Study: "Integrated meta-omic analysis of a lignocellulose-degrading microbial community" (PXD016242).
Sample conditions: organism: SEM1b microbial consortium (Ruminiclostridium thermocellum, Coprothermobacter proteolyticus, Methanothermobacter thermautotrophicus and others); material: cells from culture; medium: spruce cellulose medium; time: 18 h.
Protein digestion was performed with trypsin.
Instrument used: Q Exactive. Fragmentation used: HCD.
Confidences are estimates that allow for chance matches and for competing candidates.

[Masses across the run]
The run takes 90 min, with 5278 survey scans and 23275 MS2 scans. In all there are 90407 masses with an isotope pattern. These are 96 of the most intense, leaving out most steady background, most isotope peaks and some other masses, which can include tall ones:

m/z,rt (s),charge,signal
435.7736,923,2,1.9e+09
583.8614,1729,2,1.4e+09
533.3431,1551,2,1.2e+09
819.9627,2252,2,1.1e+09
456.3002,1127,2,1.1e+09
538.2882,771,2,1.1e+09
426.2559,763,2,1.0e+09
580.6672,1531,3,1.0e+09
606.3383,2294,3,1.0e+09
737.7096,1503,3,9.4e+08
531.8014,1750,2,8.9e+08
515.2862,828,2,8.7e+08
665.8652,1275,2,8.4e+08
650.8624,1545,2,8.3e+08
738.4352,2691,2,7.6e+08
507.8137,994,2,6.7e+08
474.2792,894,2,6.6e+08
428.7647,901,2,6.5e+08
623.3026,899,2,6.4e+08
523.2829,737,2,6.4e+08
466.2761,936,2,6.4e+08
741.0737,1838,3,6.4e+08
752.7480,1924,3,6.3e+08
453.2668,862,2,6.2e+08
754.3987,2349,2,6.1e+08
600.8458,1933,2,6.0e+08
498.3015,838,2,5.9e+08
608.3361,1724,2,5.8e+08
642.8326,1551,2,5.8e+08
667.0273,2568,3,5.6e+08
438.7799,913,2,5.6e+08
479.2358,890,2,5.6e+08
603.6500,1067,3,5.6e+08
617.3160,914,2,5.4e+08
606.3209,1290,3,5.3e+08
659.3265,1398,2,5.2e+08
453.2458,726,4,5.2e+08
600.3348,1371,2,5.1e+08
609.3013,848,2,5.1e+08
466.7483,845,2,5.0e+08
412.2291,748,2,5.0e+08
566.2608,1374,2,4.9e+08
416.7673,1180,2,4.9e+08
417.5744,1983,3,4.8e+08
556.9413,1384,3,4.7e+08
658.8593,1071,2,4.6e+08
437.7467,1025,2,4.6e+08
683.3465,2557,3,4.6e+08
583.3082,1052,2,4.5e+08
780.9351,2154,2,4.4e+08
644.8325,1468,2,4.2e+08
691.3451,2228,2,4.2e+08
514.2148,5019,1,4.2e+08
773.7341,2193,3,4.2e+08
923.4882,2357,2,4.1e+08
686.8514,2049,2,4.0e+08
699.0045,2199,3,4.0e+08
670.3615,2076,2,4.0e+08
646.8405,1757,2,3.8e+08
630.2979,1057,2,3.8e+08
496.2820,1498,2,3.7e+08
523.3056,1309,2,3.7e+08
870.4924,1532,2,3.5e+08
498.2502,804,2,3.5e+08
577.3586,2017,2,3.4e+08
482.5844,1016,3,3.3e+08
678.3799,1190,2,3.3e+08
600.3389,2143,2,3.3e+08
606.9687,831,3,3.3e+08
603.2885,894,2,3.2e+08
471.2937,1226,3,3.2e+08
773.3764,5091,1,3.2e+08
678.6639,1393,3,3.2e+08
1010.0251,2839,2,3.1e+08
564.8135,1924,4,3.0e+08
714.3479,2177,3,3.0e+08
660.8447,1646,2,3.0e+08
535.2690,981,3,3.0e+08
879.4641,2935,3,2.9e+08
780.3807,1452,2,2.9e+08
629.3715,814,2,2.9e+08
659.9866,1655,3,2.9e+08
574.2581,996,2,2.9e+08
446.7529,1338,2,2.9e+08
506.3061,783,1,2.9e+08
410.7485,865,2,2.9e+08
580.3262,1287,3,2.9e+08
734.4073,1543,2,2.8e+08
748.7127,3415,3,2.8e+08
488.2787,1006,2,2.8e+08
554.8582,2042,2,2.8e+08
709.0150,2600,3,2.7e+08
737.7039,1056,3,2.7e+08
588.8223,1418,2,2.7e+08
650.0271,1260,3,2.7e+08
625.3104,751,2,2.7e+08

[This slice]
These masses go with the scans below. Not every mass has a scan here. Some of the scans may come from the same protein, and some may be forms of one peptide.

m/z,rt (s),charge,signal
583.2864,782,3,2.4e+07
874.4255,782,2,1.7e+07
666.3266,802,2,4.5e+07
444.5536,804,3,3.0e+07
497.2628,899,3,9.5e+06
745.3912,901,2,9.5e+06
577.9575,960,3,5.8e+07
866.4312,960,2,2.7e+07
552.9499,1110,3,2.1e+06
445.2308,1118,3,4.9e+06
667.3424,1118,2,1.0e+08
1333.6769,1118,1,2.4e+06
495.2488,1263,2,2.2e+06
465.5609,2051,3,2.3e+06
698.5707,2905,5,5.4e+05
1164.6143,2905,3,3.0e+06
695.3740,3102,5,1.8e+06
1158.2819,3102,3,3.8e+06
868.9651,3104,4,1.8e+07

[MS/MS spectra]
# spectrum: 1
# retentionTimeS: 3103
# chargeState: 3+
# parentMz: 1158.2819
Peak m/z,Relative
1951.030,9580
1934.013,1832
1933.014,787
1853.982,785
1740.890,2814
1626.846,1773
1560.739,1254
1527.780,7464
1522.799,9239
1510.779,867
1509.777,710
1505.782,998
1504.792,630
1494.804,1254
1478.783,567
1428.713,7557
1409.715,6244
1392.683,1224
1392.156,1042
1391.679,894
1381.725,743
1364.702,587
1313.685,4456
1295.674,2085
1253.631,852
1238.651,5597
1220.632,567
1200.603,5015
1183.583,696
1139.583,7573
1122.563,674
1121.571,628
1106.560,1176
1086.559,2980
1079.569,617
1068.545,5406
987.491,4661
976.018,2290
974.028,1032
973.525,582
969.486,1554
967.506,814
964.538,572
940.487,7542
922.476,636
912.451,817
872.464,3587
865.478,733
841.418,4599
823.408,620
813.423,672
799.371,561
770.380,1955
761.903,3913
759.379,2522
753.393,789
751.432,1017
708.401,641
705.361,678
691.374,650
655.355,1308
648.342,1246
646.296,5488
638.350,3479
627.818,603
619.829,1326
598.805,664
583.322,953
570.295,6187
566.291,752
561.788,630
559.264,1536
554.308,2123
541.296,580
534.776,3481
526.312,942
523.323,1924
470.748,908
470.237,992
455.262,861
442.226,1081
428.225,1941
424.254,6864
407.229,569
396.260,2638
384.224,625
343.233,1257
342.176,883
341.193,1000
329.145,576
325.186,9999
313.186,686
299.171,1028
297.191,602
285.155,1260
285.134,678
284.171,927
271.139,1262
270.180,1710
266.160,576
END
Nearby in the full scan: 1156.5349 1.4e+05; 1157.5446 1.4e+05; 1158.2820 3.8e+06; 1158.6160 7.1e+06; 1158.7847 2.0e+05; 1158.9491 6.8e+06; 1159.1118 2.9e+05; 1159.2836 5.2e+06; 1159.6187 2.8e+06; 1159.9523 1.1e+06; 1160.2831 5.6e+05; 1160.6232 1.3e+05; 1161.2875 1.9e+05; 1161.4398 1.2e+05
Hits:
- GVIFHTDAVQAVGNIPINVVDLNVDLLSMSGHK [0.99]
Protein: Cysteine desulfurase IscS (iscS, A3DDC6, Acetivibrio thermocellus)
Matched peaks: 325.186 internal NIP | 1951.030 y18 | 1522.799 b15 | 1139.583 b11 | 1428.713 y13 | 940.487 b9 | 1527.780 y14 | 424.254 internal PINV | 1409.715 b14 | 570.295 b11^2+ | 1238.651 b12 | 646.296 y6 | 1068.545 b10 | 1200.603 y11 | 987.491 y9 | 841.418 b8 | 1313.685 y12 | 761.903 b15^2+ | 872.464 y8 | 534.776 b10^2+ | 638.350 internal PINVVD | 1086.559 y10 | 1740.890 y16 | 759.379 y7 | 976.018 y18^2+ | 554.308 b5 | 1295.674 b13 | 770.380 b7 | 428.225 y4 | 523.323 internal PINVV | 1934.013 y18-NH3 | 1626.846 y15 | 270.180 b3 | 969.486 y9-H2O | 559.264 y5 | 619.829 b12^2+ | 655.355 b6 | 271.139 internal VGN | 285.155 internal GNI | 1494.804 a15 | 648.342 b13^2+ | 1392.683 b14-NH3 | 442.226 internal VDLN | 974.028 b19^2+ isotope | 299.171 internal AVQ | 341.193 y3 | 1505.782 b15-NH3 | 526.312 a5 | 284.171 y2 | 470.748 b9^2+ | 342.176 internal AVGN | 1510.779 y14-H2O isotope | 967.506 y18-NH3^2+ | 753.393 b15-NH3^2+ | 1933.014 y18-H2O | 1853.982 y17 | 1381.725 a14 | 1509.777 y14-H2O | 1183.583 y11-NH3 | 313.186 internal NVV | 705.361 b14^2+ | 285.134 internal FH | 1122.563 b11-NH3 | 813.423 a8 | 922.476 b9-H2O | 1504.792 b15-H2O | 1121.571 b11-H2O | 384.224 internal VGNI | 823.408 b8-H2O | 973.525 b19^2+ | 266.160 y2-H2O | 329.145 internal NVD | 1220.632 b12-H2O

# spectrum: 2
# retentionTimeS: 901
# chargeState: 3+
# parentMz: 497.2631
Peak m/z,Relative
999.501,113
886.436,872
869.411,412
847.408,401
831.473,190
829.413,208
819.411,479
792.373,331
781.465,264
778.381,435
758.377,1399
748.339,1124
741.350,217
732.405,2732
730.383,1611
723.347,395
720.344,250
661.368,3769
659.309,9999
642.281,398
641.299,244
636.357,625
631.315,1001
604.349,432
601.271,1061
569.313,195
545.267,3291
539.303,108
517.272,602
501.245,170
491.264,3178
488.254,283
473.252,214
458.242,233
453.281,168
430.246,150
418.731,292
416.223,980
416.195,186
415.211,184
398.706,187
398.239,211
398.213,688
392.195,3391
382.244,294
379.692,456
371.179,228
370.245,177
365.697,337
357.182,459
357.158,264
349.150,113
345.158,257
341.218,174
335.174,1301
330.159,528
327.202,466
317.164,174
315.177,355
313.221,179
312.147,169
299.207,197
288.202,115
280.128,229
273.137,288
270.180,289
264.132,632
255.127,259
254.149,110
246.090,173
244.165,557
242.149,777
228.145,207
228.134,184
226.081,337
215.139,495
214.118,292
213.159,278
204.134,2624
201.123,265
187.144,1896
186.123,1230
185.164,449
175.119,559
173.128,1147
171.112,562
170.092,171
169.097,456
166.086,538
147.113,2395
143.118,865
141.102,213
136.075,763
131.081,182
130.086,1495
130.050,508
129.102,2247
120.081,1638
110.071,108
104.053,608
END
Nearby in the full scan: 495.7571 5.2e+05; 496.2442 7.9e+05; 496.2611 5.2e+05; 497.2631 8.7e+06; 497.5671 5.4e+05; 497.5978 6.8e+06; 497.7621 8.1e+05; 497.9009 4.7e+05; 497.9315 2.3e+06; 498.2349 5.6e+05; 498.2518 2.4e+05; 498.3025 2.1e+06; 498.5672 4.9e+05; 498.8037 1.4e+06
Hits:
- RASTENVAGIVGMGK [0.99]
Protein: Cysteine desulfurase IscS (iscS, A3DDC6, Acetivibrio thermocellus)
Matched peaks: 659.309 b6 | 661.368 y7 | 392.195 y4 | 545.267 b5 | 491.264 y5 | 732.405 y8 | 204.134 y2 | 147.113 y1 | 129.102 y1-H2O | 730.383 a7 | 130.086 y1-NH3 | 758.377 b7 | 335.174 y3 | 186.123 y2-H2O | 631.315 a6 | 416.223 b4 | 886.436 b9 | 143.118 internal VA-CO | 242.149 internal AGI | 398.213 b4-H2O | 264.132 b5-H2O^2+ | 104.053 Imm-M | 517.272 a5 | 171.112 internal VA | 330.159 b6^2+ | 327.202 internal GIVG | 379.692 b7^2+ | 185.164 internal IV-CO | 604.349 y6 | 869.411 b9-NH3 | 642.281 b6-NH3 | 315.177 b3 | 214.118 internal NV | 270.180 internal GIV | 273.137 b5^2+ | 213.159 internal IV | 345.158 internal VGMG | 641.299 b6-H2O | 371.179 b7-NH3^2+ | 741.350 b7-NH3 | 829.413 b8 | 228.145 b2 | 831.473 y9 | 228.134 internal VAG | 415.211 b8^2+ | 317.164 y3-H2O | 341.218 internal VAGI | 246.090 internal GMG

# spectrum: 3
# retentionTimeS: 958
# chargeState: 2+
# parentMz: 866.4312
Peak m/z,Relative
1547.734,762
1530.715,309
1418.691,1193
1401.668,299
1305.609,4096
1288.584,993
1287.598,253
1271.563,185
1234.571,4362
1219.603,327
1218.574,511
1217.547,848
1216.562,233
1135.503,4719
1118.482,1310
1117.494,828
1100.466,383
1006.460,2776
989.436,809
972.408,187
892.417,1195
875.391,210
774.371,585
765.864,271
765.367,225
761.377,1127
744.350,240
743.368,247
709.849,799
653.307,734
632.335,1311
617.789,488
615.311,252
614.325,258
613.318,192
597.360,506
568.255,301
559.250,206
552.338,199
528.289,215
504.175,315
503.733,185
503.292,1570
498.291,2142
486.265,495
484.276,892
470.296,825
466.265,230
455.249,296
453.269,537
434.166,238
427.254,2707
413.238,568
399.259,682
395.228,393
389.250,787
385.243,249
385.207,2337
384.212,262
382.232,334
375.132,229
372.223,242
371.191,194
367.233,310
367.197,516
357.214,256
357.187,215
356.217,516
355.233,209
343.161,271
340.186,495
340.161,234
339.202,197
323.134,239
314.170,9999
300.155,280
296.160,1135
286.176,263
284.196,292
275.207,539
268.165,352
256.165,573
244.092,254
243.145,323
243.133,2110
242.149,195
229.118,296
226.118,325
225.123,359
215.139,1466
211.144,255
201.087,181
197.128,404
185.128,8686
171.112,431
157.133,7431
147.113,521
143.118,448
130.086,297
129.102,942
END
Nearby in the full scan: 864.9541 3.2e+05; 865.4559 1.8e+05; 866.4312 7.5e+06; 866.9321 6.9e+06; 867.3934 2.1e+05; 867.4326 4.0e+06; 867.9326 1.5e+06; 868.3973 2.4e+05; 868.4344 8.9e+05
Hits:
- AIELAVENMEENNKK [0.99]
Protein: Cysteine desulfurase IscS (iscS, A3DDC6, Acetivibrio thermocellus)
Matched peaks: 314.170 b3 | 185.128 b2 | 157.133 a2 | 1135.503 y9 | 1234.571 y10 | 1305.609 y11 | 1006.460 y8 | 427.254 b4 | 498.291 b5 | 243.133 internal IE | 503.292 y4 | 215.139 internal IE-CO | 632.335 y5 | 1118.482 y9-NH3 | 892.417 y7 | 1418.691 y12 | 296.160 b3-H2O | 761.377 y6 | 1288.584 y11-NH3 | 129.102 y1-H2O | 1217.547 y10-NH3 | 1117.494 y9-H2O | 470.296 a5 | 989.436 y8-NH3 | 709.849 y12^2+ | 389.250 y3 | 1547.734 y13 | 653.307 y11^2+ | 399.259 a4 | 774.371 y13^2+ | 413.238 internal ELAV | 275.207 y2 | 147.113 y1 | 356.217 internal IEL | 597.360 b6 | 486.265 y4-NH3 | 617.789 y10^2+ | 143.118 internal AV-CO | 171.112 internal AV | 225.123 internal IE-H2O | 243.145 internal NK | 504.175 internal ENME | 1530.715 y13-NH3 | 568.255 y9^2+ | 1401.668 y12-NH3 | 130.086 y1-NH3 | 229.118 internal VE | 284.196 internal LAV | 300.155 internal AVE | 765.864 y13-NH3^2+ | 343.161 internal VEN | 286.176 a3 | 614.325 y5-H2O | 244.092 internal EN | 1287.598 y11-H2O | 615.311 y5-NH3 | 743.368 y6-H2O | 372.223 y3-NH3 | 744.350 y6-NH3 | 1216.562 y10-H2O | 375.132 internal ENM | 765.367 y13-H2O^2+ | 357.187 internal NNK | 875.391 y7-NH3 | 559.250 y9-H2O^2+ | 503.733 y8^2+

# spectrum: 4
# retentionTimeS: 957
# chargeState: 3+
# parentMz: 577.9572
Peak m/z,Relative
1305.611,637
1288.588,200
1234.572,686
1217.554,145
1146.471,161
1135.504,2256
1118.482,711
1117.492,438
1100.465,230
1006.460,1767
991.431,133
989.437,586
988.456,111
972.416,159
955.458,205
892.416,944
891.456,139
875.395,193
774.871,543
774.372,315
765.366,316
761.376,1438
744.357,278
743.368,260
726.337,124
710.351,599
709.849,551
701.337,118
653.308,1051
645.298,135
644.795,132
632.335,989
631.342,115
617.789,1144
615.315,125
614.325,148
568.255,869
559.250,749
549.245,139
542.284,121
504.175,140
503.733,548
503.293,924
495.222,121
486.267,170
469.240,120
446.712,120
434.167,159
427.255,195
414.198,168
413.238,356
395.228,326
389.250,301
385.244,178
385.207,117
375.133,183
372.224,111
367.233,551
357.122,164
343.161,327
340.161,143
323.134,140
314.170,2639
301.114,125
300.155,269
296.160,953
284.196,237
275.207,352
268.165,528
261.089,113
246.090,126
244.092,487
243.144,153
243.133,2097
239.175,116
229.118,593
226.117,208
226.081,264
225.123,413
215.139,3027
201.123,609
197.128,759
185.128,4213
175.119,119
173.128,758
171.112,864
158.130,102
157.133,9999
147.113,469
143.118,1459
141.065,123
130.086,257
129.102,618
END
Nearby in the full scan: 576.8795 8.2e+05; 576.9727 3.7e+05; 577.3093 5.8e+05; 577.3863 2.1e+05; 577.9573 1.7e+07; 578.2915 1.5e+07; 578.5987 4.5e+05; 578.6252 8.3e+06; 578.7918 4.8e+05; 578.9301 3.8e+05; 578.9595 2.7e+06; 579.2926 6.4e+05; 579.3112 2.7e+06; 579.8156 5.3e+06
Same neutral mass as scan 3, at another charge and at about the same time. Recurring here: that scan's y9, y9^2+, y10, y10^2+, y11, y11^2+, y12^2+ and y13^2+.
Hits:
- AIELAVENMEENNKK [0.99]
Protein: Cysteine desulfurase IscS (iscS, A3DDC6, Acetivibrio thermocellus)
Matched peaks: 157.133 a2 | 185.128 b2 | 215.139 internal IE-CO | 314.170 b3 | 1135.504 y9 | 243.133 internal IE | 1006.460 y8 | 143.118 internal AV-CO | 761.376 y6 | 617.789 y10^2+ | 653.308 y11^2+ | 632.335 y5 | 296.160 b3-H2O | 892.416 y7 | 503.293 y4 | 568.255 y9^2+ | 171.112 internal AV | 559.250 y9-H2O^2+ | 1118.482 y9-NH3 | 1234.572 y10 | 1305.611 y11 | 129.102 y1-H2O | 201.123 internal VE-CO | 710.351 y12^2+ isotope | 229.118 internal VE | 989.437 y8-NH3 | 709.849 y12^2+ | 503.733 y8^2+ | 774.871 y13^2+ isotope | 244.092 internal EN | 147.113 y1 | 1117.492 y9-H2O | 225.123 internal IE-H2O | 413.238 internal ELAV | 275.207 y2 | 343.161 internal VEN | 765.366 y13-H2O^2+ | 774.372 y13^2+ | 389.250 y3 | 744.357 y6-NH3 | 300.155 internal AVE | 226.081 internal EN-H2O | 743.368 y6-H2O | 130.086 y1-NH3 | 284.196 internal LAV | 1288.588 y11-NH3 | 427.255 b4 | 875.395 y7-NH3 | 375.133 internal ENM | 486.267 y4-NH3 | 414.198 internal AVEN | 357.122 internal ENM-H2O | 243.144 internal NK | 614.325 y5-H2O | 1217.554 y10-NH3 | 504.175 internal ENME | 645.298 y11-NH3^2+ isotope | 644.795 y11-NH3^2+ | 246.090 internal NM | 615.315 y5-NH3 | 495.222 y8-NH3^2+ | 446.712 y7^2+ | 701.337 y12-NH3^2+ | 261.089 internal ME | 372.224 y3-NH3 | 988.456 y8-H2O

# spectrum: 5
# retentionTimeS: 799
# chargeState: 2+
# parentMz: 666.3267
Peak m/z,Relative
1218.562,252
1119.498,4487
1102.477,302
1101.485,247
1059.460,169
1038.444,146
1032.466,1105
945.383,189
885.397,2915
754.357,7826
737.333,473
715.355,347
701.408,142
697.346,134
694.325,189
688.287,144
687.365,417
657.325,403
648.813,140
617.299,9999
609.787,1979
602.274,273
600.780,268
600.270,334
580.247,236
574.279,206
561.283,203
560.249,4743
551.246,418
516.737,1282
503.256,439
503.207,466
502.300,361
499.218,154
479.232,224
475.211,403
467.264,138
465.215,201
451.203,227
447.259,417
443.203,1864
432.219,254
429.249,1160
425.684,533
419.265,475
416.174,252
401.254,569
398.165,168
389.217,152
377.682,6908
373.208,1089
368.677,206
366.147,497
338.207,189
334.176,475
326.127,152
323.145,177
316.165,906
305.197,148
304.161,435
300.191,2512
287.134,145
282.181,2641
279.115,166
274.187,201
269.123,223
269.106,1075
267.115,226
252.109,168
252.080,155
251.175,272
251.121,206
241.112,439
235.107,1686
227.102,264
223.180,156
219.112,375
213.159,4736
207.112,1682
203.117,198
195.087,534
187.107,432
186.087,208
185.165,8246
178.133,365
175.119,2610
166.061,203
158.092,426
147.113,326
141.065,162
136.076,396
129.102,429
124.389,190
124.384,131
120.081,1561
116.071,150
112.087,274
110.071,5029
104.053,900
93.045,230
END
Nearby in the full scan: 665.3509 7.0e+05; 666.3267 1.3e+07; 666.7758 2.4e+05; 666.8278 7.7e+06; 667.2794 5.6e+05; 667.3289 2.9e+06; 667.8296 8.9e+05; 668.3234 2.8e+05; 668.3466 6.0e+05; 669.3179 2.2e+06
Hits:
- IVSFMHGGAQER [0.99]
Protein: Cysteine desulfurase IscS (iscS, A3DDC6, Acetivibrio thermocellus)
Matched peaks: 617.299 y6 | 185.165 a2 | 754.357 y7 | 377.682 y7^2+ | 110.071 Imm-H | 560.249 y10^2+ | 213.159 b2 | 1119.498 y10 | 885.397 y8 | 282.181 b3-H2O | 175.119 y1 | 300.191 b3 | 609.787 y11^2+ | 443.203 y8^2+ | 235.107 internal SF | 207.112 internal SF-CO | 120.081 Imm-F | 516.737 y9^2+ | 429.249 b4-H2O | 1032.466 y9 | 269.106 internal MH | 316.165 internal VSF-H2O | 104.053 Imm-M | 195.087 internal HG | 366.147 internal SFM | 419.265 a4 | 334.176 internal VSF | 737.333 y7-NH3 | 503.207 internal SFMH | 241.112 internal MH-CO | 503.256 y4 | 304.161 y2 | 187.107 internal VS | 158.092 y1-NH3 | 551.246 y10-H2O^2+ | 447.259 b4 | 687.365 a6 | 657.325 p-H2O^2+ | 715.355 b6 | 600.270 y6-NH3 | 1102.477 y10-NH3 | 112.087 Imm-R-NH3 | 600.780 y11-H2O^2+ | 432.219 y3 | 1218.562 y11 | 416.174 internal FMH | 1101.485 y10-H2O | 186.087 internal GGA | 368.677 y7-H2O^2+ | 251.121 internal FM-CO | 465.215 internal VSFM | 323.145 internal HGGA | 252.109 internal HGG | 279.115 internal FM | 326.127 internal MHG | 287.134 y2-NH3 | 697.346 b6-H2O

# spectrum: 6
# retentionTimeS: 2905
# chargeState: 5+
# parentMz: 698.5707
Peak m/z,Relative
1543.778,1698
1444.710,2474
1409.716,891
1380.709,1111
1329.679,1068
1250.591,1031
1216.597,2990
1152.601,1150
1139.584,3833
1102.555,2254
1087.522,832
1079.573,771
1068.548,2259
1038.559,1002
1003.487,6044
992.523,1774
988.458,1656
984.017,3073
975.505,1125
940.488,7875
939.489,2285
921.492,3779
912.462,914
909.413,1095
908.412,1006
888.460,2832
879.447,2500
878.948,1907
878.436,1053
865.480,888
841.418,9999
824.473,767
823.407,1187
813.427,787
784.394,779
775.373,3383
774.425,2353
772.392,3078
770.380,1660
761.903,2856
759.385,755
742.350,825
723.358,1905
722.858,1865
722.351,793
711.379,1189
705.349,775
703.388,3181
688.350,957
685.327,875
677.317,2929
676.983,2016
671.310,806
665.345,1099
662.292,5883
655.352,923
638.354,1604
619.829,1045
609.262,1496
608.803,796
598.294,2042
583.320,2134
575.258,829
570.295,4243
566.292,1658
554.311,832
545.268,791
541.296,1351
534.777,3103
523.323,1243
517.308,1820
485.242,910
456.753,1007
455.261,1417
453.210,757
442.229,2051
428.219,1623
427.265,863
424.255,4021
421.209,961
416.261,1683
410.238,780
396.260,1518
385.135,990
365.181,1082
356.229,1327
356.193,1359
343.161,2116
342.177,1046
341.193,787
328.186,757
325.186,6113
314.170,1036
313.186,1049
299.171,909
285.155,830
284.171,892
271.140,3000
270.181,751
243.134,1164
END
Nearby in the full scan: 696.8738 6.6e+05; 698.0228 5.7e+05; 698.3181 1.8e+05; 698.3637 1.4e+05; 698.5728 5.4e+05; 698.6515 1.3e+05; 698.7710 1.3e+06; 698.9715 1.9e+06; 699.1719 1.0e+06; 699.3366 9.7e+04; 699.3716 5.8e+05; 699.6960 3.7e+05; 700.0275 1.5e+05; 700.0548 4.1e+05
Compared with scan 1, this peptide measures about 15.99 Da heavier. The peaks in common include scan 1's b10^2+, b11, b11^2+, b12^2+, b14, b15^2+, y2 and y3. Shifted by that mass: scan 1's y5 to 575.258, y6 to 662.292, y7 to 775.373, y8 to 888.460, y9 to 1003.487.
Hits:
- GVIFHTDAVQAVGNIPINVVDLNVDLLSM[Oxidation]SGHK [0.99]
Protein: Cysteine desulfurase IscS (iscS, A3DDC6, Acetivibrio thermocellus)
Matched peaks: 841.418 b8 | 940.488 b9 | 325.186 internal NIP | 1003.487 y9 | 662.292 y6 | 570.295 b11^2+ | 424.255 internal PINV | 1139.584 b11 | 775.373 y7 | 534.777 b10^2+ | 772.392 y14^2+ | 984.017 y18^2+ | 271.140 internal VGN | 1216.597 y11 | 761.903 b15^2+ | 888.460 y8 | 879.447 y16^2+ isotope | 1444.710 y13 | 939.489 y9-CH4SO | 1068.548 b10 | 1102.555 y10 | 343.161 internal DLN | 442.229 internal VDLN | 598.294 y6-CH4SO | 878.948 y16^2+ | 723.358 y13^2+ isotope | 722.858 y13^2+ | 1543.778 y14 | 770.380 b7 | 638.354 internal PINVVD | 356.193 internal QAVG | 523.323 internal PINVV | 711.379 y7-CH4SO | 823.407 b8-H2O | 1152.601 y11-CH4SO | 975.505 y18-NH3^2+ | 1380.709 y13-CH4SO | 665.345 y12^2+ | 1329.679 y12 | 313.186 internal NVV | 342.177 internal AVGN | 619.829 b12^2+ | 314.170 internal VVD | 1038.559 y10-CH4SO | 421.209 b8^2+ | 655.352 b6 | 299.171 internal AVQ | 284.171 y2 | 1409.716 b14 | 554.311 b5 | 285.155 internal GNI | 575.258 y5 | 608.803 y11^2+ | 341.193 y3 | 813.427 a8 | 328.186 internal VDL | 270.181 b3

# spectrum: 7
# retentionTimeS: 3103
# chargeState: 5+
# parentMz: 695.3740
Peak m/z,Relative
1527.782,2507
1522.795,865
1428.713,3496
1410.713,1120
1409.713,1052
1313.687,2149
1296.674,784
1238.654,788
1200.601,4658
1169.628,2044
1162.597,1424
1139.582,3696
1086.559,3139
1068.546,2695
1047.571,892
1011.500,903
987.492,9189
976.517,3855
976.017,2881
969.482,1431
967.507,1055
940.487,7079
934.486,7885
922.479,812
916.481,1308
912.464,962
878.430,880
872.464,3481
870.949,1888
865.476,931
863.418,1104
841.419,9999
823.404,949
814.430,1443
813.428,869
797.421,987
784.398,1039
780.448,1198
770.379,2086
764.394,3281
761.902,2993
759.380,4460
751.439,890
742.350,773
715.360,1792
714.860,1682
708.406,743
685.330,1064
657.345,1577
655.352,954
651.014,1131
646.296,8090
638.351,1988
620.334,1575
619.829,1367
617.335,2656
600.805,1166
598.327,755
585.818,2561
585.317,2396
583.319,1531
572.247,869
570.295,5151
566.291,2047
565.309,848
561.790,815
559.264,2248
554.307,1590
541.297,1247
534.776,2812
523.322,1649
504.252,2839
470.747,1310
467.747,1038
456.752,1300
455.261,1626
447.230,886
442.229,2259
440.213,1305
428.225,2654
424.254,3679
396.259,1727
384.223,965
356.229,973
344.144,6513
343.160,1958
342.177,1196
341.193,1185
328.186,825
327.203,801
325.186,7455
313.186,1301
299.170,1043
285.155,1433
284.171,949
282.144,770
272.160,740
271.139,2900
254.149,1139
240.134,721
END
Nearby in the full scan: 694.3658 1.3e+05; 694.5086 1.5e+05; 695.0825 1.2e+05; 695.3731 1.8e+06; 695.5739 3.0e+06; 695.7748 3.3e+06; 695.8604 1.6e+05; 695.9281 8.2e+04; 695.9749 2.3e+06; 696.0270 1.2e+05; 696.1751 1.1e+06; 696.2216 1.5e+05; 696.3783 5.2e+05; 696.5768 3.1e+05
The same neutral mass as scan 1, at another charge and at about the same time. The peaks in common include that scan's y8, y9, y10, y11, y12, y13, y14 and y18^2+.
Hits:
- GVIFHTDAVQAVGNIPINVVDLNVDLLSMSGHK [0.99]
Protein: Cysteine desulfurase IscS (iscS, A3DDC6, Acetivibrio thermocellus)
Matched peaks: 841.419 b8 | 987.492 y9 | 646.296 y6 | 325.186 internal NIP | 940.487 b9 | 570.295 b11^2+ | 1200.601 y11 | 759.380 y7 | 976.517 y18^2+ isotope | 1139.582 b11 | 424.254 internal PINV | 1428.713 y13 | 872.464 y8 | 764.394 y14^2+ | 1086.559 y10 | 761.902 b15^2+ | 271.139 internal VGN | 976.017 y18^2+ | 534.776 b10^2+ | 1068.546 b10 | 428.225 y4 | 1527.782 y14 | 442.229 internal VDLN | 559.264 y5 | 1313.687 y12 | 770.379 b7 | 638.351 internal PINVVD | 343.160 internal DLN | 870.949 y16^2+ | 715.360 y13^2+ isotope | 714.860 y13^2+ | 523.322 internal PINVV | 554.307 b5 | 657.345 y12^2+ | 620.334 b12^2+ isotope | 285.155 internal GNI | 969.482 y9-H2O | 619.829 b12^2+ | 470.747 b9^2+ | 313.186 internal NVV | 342.177 internal AVGN | 341.193 y3 | 600.805 y11^2+ | 651.014 y18^3+ | 1410.713 y13-H2O | 967.507 y18-NH3^2+ | 1409.713 b14 | 299.170 internal AVQ | 384.223 internal VGNI | 655.352 b6 | 284.171 y2 | 823.404 b8-H2O | 813.428 a8 | 1522.795 b15 | 328.186 internal VDL | 922.479 b9-H2O | 327.203 internal INV | 1238.654 b12 | 742.350 y7-NH3

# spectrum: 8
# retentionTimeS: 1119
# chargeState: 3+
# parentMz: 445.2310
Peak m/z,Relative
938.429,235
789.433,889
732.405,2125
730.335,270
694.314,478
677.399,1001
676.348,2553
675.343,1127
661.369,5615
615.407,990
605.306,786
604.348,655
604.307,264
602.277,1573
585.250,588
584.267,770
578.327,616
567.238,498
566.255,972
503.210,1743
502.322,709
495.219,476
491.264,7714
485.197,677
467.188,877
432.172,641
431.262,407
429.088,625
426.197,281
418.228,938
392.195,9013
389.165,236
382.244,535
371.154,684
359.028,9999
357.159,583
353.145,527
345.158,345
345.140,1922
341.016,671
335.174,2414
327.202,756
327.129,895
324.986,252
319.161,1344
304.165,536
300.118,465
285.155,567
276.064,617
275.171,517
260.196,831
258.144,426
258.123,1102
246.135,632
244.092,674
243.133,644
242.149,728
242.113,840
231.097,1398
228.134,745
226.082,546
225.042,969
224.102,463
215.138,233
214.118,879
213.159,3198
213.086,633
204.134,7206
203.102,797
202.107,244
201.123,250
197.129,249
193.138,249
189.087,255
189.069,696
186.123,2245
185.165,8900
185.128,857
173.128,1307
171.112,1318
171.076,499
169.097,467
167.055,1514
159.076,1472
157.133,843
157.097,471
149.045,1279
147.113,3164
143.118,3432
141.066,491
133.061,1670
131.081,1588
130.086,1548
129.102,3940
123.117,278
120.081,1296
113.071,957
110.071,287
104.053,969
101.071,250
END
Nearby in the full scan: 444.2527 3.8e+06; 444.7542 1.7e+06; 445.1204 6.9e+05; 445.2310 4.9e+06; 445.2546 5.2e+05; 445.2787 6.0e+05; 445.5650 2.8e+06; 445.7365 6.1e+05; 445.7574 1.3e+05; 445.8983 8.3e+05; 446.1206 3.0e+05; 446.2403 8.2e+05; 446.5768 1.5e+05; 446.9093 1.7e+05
Relative to scan 2, the neutral mass is about 156.10 Da lighter. The peaks in common include scan 2's y1, y2, y3, y4, y5, y6, y7 and y8. Moved by the same mass: that scan's b3 to 159.076 (b2 here), b5 to 389.165 (b4 here), b6 to 503.210 (b5 here), b7 to 602.277 (b6 here), b9 to 730.335 (b8 here).
Hits:
- ASTENVAGIVGMGK [0.99]
Protein: Cysteine desulfurase IscS (iscS, A3DDC6, Acetivibrio thermocellus)
Matched peaks: 392.195 y4 | 491.264 y5 | 204.134 y2 | 661.369 y7 | 129.102 y1-H2O | 147.113 y1 | 335.174 y3 | 186.123 y2-H2O | 732.405 y8 | 345.140 internal TEN | 503.210 b5 | 131.081 a2 | 602.277 b6 | 130.086 y1-NH3 | 159.076 b2 | 104.053 Imm-M | 327.129 internal TEN-H2O | 242.113 b3-H2O | 584.267 b6-H2O | 327.202 internal GIVG | 228.134 internal VAG | 242.149 internal AGI | 371.154 b4-H2O | 485.197 b5-H2O | 604.348 y6 | 432.172 internal STEN | 246.135 y5^2+ | 585.250 b6-NH3 | 285.155 internal NVA | 141.066 b2-H2O | 345.158 internal VGMG | 730.335 b8 | 389.165 b4
Looks chimeric with: VLAWVDGK/2 at m/z 444.25, with 213.159 b2 | 319.161 y3 | 418.228 y4 | 604.307 y5 | 675.343 y6

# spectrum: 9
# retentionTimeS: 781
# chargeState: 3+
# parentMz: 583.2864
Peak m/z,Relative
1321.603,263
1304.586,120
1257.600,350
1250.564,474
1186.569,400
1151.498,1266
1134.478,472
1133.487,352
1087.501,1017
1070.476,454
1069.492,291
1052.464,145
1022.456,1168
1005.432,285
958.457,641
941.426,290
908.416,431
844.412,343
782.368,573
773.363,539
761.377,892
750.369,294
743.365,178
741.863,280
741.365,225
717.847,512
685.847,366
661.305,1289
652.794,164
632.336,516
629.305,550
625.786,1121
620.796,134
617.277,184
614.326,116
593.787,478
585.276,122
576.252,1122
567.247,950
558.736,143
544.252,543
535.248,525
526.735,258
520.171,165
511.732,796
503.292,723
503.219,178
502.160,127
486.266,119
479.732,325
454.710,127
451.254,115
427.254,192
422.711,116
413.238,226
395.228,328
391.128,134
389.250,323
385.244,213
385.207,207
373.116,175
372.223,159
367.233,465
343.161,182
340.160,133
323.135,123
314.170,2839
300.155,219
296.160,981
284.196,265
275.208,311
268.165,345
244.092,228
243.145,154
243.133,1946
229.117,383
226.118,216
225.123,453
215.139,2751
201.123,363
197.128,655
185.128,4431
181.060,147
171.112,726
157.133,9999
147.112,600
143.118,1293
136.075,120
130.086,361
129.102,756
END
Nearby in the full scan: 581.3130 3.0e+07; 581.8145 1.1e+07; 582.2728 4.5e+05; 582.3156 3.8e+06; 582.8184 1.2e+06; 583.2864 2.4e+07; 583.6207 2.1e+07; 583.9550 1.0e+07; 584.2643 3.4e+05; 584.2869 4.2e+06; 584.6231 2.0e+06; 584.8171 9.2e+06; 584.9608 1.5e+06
Against scan 4, this peptide measures about 15.99 Da heavier. Recurring here: scan 4's b3, b4, y1, y2, y3, y4, y5 and y6. Shifted by that mass, divided by the ion's charge: that scan's y7 to 908.416, y7^2+ to 454.710, y8 to 1022.456, y8^2+ to 511.732, y9 to 1151.498.
Hits:
- AIELAVENM[Oxidation]EENNKK [0.99]
Protein: Cysteine desulfurase IscS (iscS, A3DDC6, Acetivibrio thermocellus)
Matched peaks: 157.133 a2 | 185.128 b2 | 314.170 b3 | 215.139 internal IE-CO | 243.133 internal IE | 143.118 internal AV-CO | 661.305 y11^2+ | 1151.498 y9 | 1022.456 y8 | 576.252 y9^2+ | 625.786 y10^2+ | 1087.501 y9-CH4SO | 296.160 b3-H2O | 567.247 y9-H2O^2+ | 761.377 y6 | 511.732 y8^2+ | 129.102 y1-H2O | 171.112 internal AV | 503.292 y4 | 958.457 y8-CH4SO | 147.112 y1 | 782.368 y13^2+ | 629.305 y11-CH4SO^2+ | 544.252 y9-CH4SO^2+ | 773.363 y13-H2O^2+ | 632.336 y5 | 717.847 y12^2+ | 593.787 y10-CH4SO^2+ | 1250.564 y10 | 1134.478 y9-NH3 | 225.123 internal IE-H2O | 908.416 y7 | 1186.569 y10-CH4SO | 229.117 internal VE | 685.847 y12-CH4SO^2+ | 201.123 internal VE-CO | 130.086 y1-NH3 | 1133.487 y9-H2O | 1257.600 y11-CH4SO | 844.412 y7-CH4SO | 479.732 y8-CH4SO^2+ | 389.250 y3 | 275.208 y2 | 750.369 y13-CH4SO^2+ | 1005.432 y8-NH3 | 284.196 internal LAV | 1321.603 y11 | 244.092 internal EN | 413.238 internal ELAV | 300.155 internal AVE | 427.254 b4 | 617.277 y10-NH3^2+ | 343.161 internal VEN | 503.219 y8-NH3^2+ | 743.365 y6-H2O | 373.116 internal ENM[Oxidation]-H2O | 520.171 internal ENM[Oxidation]E | 652.794 y11-NH3^2+ | 372.223 y3-NH3 | 243.145 internal NK | 391.128 internal ENM[Oxidation] | 454.710 y7^2+ | 1304.586 y11-NH3 | 486.266 y4-NH3 | 614.326 y5-H2O | 422.711 y7-CH4SO^2+

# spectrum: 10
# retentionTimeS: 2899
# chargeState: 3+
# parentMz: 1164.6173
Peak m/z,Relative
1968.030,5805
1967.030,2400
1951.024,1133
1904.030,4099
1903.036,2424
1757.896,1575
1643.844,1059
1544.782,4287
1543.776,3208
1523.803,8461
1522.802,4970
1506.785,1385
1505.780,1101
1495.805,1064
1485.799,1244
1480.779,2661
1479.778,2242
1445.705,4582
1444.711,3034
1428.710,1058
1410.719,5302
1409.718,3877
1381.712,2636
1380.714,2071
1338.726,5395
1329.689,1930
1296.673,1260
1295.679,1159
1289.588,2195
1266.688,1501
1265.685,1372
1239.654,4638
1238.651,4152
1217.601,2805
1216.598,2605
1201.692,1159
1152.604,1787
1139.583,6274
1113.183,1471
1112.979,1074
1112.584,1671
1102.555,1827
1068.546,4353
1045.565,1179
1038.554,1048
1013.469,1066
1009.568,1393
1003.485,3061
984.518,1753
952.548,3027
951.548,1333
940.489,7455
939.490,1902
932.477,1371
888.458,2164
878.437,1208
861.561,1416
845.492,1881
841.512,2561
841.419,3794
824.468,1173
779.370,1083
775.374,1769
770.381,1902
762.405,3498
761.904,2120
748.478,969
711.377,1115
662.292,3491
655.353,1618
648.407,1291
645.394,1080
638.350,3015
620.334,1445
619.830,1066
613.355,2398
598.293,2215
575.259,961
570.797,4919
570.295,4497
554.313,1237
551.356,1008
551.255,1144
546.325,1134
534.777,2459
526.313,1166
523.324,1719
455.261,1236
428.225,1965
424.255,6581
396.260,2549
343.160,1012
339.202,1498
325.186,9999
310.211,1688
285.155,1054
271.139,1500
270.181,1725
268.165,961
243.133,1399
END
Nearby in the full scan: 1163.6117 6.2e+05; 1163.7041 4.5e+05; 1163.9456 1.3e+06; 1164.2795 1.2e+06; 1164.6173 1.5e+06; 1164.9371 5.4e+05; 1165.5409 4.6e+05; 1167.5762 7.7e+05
Hits:
- GVIFHTDAVQAVGNIPINVVDLNVDLLSM[Oxidation]SGHK via the M+3 peak [0.70]
- GVIFHTDAVQAVGNIPIN[Deamidated]VVDLNVDLLSM[Oxidation]SGHK via the M+2 peak [0.25]
Either deamidation, or the instrument picked a heavier isotope.
Protein: Cysteine desulfurase IscS (iscS, A3DDC6, Acetivibrio thermocellus)
Matched peaks for the leading candidate: 325.186 internal NIP | 1523.803 b15 isotope | 940.489 b9 | 424.255 internal PINV | 1139.583 b11 | 1968.030 y18 isotope | 1410.719 b14 isotope | 1522.802 b15 | 570.797 b11^2+ isotope | 1239.654 b12 isotope | 1445.705 y13 isotope | 570.295 b11^2+ | 1068.546 b10 | 1544.782 y14 isotope | 1238.651 b12 | 1904.030 y18-CH4SO isotope | 1409.718 b14 | 841.419 b8 | 762.405 b15^2+ isotope | 662.292 y6 | 1543.776 y14 | 1003.485 y9 | 1444.711 y13 | 638.350 internal PINVVD | 1217.601 y11 isotope | 1480.779 y14-CH4SO isotope | 1381.712 a14 | 1216.598 y11 | 534.777 b10^2+ | 1903.036 y18-CH4SO | 1967.030 y18 | 1479.778 y14-CH4SO | 598.293 y6-CH4SO | 888.458 y8 | 761.904 b15^2+ | 1380.714 y13-CH4SO | 428.225 y4 | 1329.689 y12 | 770.381 b7 | 939.490 y9-CH4SO | 1102.555 y10 | 1152.604 y11-CH4SO | 775.374 y7 | 270.181 b3 | 523.324 internal PINVV | 655.353 b6 | 1266.688 y12-CH4SO isotope | 271.139 internal VGN | 620.334 b12^2+ isotope | 1506.785 b15-NH3 isotope | 1265.685 y12-CH4SO | 1296.673 b13 isotope | 554.313 b5 | 526.313 a5 | 1295.679 b13 | 711.377 y7-CH4SO | 1505.780 b15-NH3 | 619.830 b12^2+ | 285.155 internal GNI | 1038.554 y10-CH4SO | 343.160 internal DLN | 575.259 y5

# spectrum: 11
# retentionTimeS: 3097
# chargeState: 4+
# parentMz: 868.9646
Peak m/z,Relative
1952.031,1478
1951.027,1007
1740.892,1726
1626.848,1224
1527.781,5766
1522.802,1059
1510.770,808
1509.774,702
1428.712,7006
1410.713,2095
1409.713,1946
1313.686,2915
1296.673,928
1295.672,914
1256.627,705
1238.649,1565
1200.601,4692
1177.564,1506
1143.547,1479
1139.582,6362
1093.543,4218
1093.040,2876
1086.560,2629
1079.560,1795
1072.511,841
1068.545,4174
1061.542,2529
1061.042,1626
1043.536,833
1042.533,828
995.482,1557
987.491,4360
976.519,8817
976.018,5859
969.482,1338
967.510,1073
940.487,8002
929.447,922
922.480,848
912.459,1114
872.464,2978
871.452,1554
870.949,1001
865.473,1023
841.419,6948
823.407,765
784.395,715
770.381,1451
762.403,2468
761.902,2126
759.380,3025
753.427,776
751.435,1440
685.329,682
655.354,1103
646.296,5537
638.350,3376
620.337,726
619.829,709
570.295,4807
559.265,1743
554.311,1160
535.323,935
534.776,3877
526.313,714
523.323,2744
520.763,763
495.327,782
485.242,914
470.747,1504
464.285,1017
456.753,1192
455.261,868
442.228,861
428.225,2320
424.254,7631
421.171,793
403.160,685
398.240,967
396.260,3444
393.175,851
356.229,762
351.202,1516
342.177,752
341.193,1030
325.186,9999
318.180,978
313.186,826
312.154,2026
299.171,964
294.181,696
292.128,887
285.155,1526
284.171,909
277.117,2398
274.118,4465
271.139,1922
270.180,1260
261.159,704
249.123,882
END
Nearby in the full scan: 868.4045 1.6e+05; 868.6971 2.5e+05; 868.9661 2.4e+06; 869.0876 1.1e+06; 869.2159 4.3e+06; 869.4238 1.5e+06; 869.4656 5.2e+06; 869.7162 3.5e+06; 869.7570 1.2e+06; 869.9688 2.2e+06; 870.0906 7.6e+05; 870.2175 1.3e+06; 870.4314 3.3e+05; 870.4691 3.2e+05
Same neutral mass as scan 7, at another charge and at about the same time. Recurring here: that scan's y9, y10, y11, y12, y13, y14, y16^2+ and y18^2+.
Hits:
- GVIFHTDAVQAVGNIPINVVDLNVDLLSMSGHK [0.99]
Protein: Cysteine desulfurase IscS (iscS, A3DDC6, Acetivibrio thermocellus)
Matched peaks: 325.186 internal NIP | 976.519 y18^2+ isotope | 940.487 b9 | 424.254 internal PINV | 1428.712 y13 | 841.419 b8 | 1139.582 b11 | 976.018 y18^2+ | 1527.781 y14 | 646.296 y6 | 570.295 b11^2+ | 1200.601 y11 | 987.491 y9 | 1068.545 b10 | 534.776 b10^2+ | 638.350 internal PINVVD | 759.380 y7 | 872.464 y8 | 1313.686 y12 | 523.323 internal PINVV | 1086.560 y10 | 762.403 b15^2+ isotope | 428.225 y4 | 761.902 b15^2+ | 1410.713 y13-H2O | 1409.713 b14 | 271.139 internal VGN | 559.265 y5 | 1740.892 y16 | 1238.649 b12 | 871.452 y16^2+ isotope | 285.155 internal GNI | 470.747 b9^2+ | 1952.031 y18 isotope | 770.381 b7 | 969.482 y9-H2O | 270.180 b3 | 1626.848 y15 | 554.311 b5 | 655.354 b6 | 967.510 y18-NH3^2+ | 1522.802 b15 | 341.193 y3 | 1951.027 y18 | 870.949 y16^2+ | 398.240 internal VQAV | 299.171 internal AVQ | 1296.673 b13 isotope | 485.242 y9-H2O^2+ | 1295.672 b13 | 284.171 y2 | 442.228 internal VDLN | 922.480 b9-H2O | 313.186 internal NVV | 1510.770 y14-H2O isotope | 823.407 b8-H2O | 342.177 internal AVGN | 620.337 b12^2+ isotope | 526.313 a5 | 619.829 b12^2+ | 261.159 internal IF | 1509.774 y14-H2O
Looks chimeric with: GSFEPVDLFYGHIAGM[Oxidation]DAFALGFK/3 at m/z 869.09, with 292.128 b3 | 294.181 y2 | 351.202 y3 | 421.171 b4 | 464.285 y4 | 535.323 y5 | 753.427 y7 | 1072.511 y10 | 1143.547 y11 | 1256.627 y12

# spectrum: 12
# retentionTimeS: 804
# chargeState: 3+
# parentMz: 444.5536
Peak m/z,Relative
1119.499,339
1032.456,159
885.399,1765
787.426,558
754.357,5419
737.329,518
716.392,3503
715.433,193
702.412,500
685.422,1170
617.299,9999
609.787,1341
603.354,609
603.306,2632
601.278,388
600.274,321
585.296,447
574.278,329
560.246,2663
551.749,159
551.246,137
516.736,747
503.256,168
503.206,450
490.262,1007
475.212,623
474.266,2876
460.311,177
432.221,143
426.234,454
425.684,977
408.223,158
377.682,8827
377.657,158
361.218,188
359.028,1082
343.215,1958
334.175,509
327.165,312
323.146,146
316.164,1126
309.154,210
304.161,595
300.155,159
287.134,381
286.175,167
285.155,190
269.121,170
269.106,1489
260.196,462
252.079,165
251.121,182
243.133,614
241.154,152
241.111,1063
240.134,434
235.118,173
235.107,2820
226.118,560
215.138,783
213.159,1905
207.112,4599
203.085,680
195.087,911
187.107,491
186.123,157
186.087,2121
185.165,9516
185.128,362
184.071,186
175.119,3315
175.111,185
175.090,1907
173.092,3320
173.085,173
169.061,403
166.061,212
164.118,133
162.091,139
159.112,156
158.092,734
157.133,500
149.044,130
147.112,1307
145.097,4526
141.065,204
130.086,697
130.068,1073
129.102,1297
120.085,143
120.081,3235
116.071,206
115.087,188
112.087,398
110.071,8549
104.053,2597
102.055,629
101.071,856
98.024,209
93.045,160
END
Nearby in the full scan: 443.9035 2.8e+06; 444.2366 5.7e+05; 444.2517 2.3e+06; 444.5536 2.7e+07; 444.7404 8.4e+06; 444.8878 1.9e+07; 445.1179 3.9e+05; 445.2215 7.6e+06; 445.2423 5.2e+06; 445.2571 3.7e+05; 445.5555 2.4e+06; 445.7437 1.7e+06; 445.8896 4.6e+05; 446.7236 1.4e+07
The same neutral mass as scan 5, in a different charge state and at about the same time. Recurring here: scan 5's y6, y7, y7^2+, y8, y9, y9^2+, y10 and y11^2+.
Hits:
- IVSFMHGGAQER [0.99]
Protein: Cysteine desulfurase IscS (iscS, A3DDC6, Acetivibrio thermocellus)
Matched peaks: 617.299 y6 | 185.165 a2 | 377.682 y7^2+ | 110.071 Imm-H | 754.357 y7 | 207.112 internal SF-CO | 175.119 y1 | 120.081 Imm-F | 235.107 internal SF | 104.053 Imm-M | 186.087 internal GGA | 213.159 b2 | 885.399 y8 | 269.106 internal MH | 609.787 y11^2+ | 316.164 internal VSF-H2O | 241.111 internal MH-CO | 195.087 internal HG | 101.071 Imm-Q | 516.736 y9^2+ | 158.092 y1-NH3 | 102.055 Imm-E | 304.161 y2 | 737.329 y7-NH3 | 334.175 internal VSF | 187.107 internal VS | 503.206 internal SFMH | 112.087 Imm-R-NH3 | 601.278 y11-NH3^2+ | 287.134 y2-NH3 | 1119.499 y10 | 600.274 y6-NH3 | 309.154 y6^2+ | 503.256 y4 | 551.749 y10-H2O^2+ isotope | 1032.456 y9 | 159.112 internal VS-CO | 323.146 internal HGGA | 432.221 y3 | 551.246 y10-H2O^2+
Looks chimeric with: TALEGIER/2 at m/z 444.74, with 173.092 b2 | 286.175 b3 | 474.266 y4 | 603.306 y5 | 716.392 y6 | 787.426 y7

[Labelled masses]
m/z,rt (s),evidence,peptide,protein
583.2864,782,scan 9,AIELAVENM[Oxidation]EENNKK,iscS
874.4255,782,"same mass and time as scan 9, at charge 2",AIELAVENM[Oxidation]EENNKK,iscS
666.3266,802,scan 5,IVSFMHGGAQER,iscS
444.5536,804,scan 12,IVSFMHGGAQER,iscS
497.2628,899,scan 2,RASTENVAGIVGMGK,iscS
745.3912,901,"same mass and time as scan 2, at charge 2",RASTENVAGIVGMGK,iscS
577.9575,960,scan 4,AIELAVENMEENNKK,iscS
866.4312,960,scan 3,AIELAVENMEENNKK,iscS
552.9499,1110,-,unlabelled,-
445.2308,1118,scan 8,ASTENVAGIVGMGK,iscS
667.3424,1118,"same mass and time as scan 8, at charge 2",ASTENVAGIVGMGK,iscS
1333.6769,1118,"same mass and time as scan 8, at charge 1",ASTENVAGIVGMGK,iscS
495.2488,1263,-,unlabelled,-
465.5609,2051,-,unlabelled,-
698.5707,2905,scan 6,GVIFHTDAVQAVGNIPINVVDLNVDLLSM[Oxidation]SGHK,iscS
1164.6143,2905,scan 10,GVIFHTDAVQAVGNIPINVVDLNVDLLSM[Oxidation]SGHK via the M+3 peak (uncertain),iscS
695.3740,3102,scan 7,GVIFHTDAVQAVGNIPINVVDLNVDLLSMSGHK,iscS
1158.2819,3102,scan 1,GVIFHTDAVQAVGNIPINVVDLNVDLLSMSGHK,iscS
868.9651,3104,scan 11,GVIFHTDAVQAVGNIPINVVDLNVDLLSMSGHK,iscS

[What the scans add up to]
- Scans 1, 2, 3, 4, 5, 6, 7, 8, 9, 10, 11 and 12: 5 peptides of Cysteine desulfurase IscS (iscS, A3DDC6, Acetivibrio thermocellus). These scans cover residues 173-205, 223-234 and 237-266 of its 394 residues.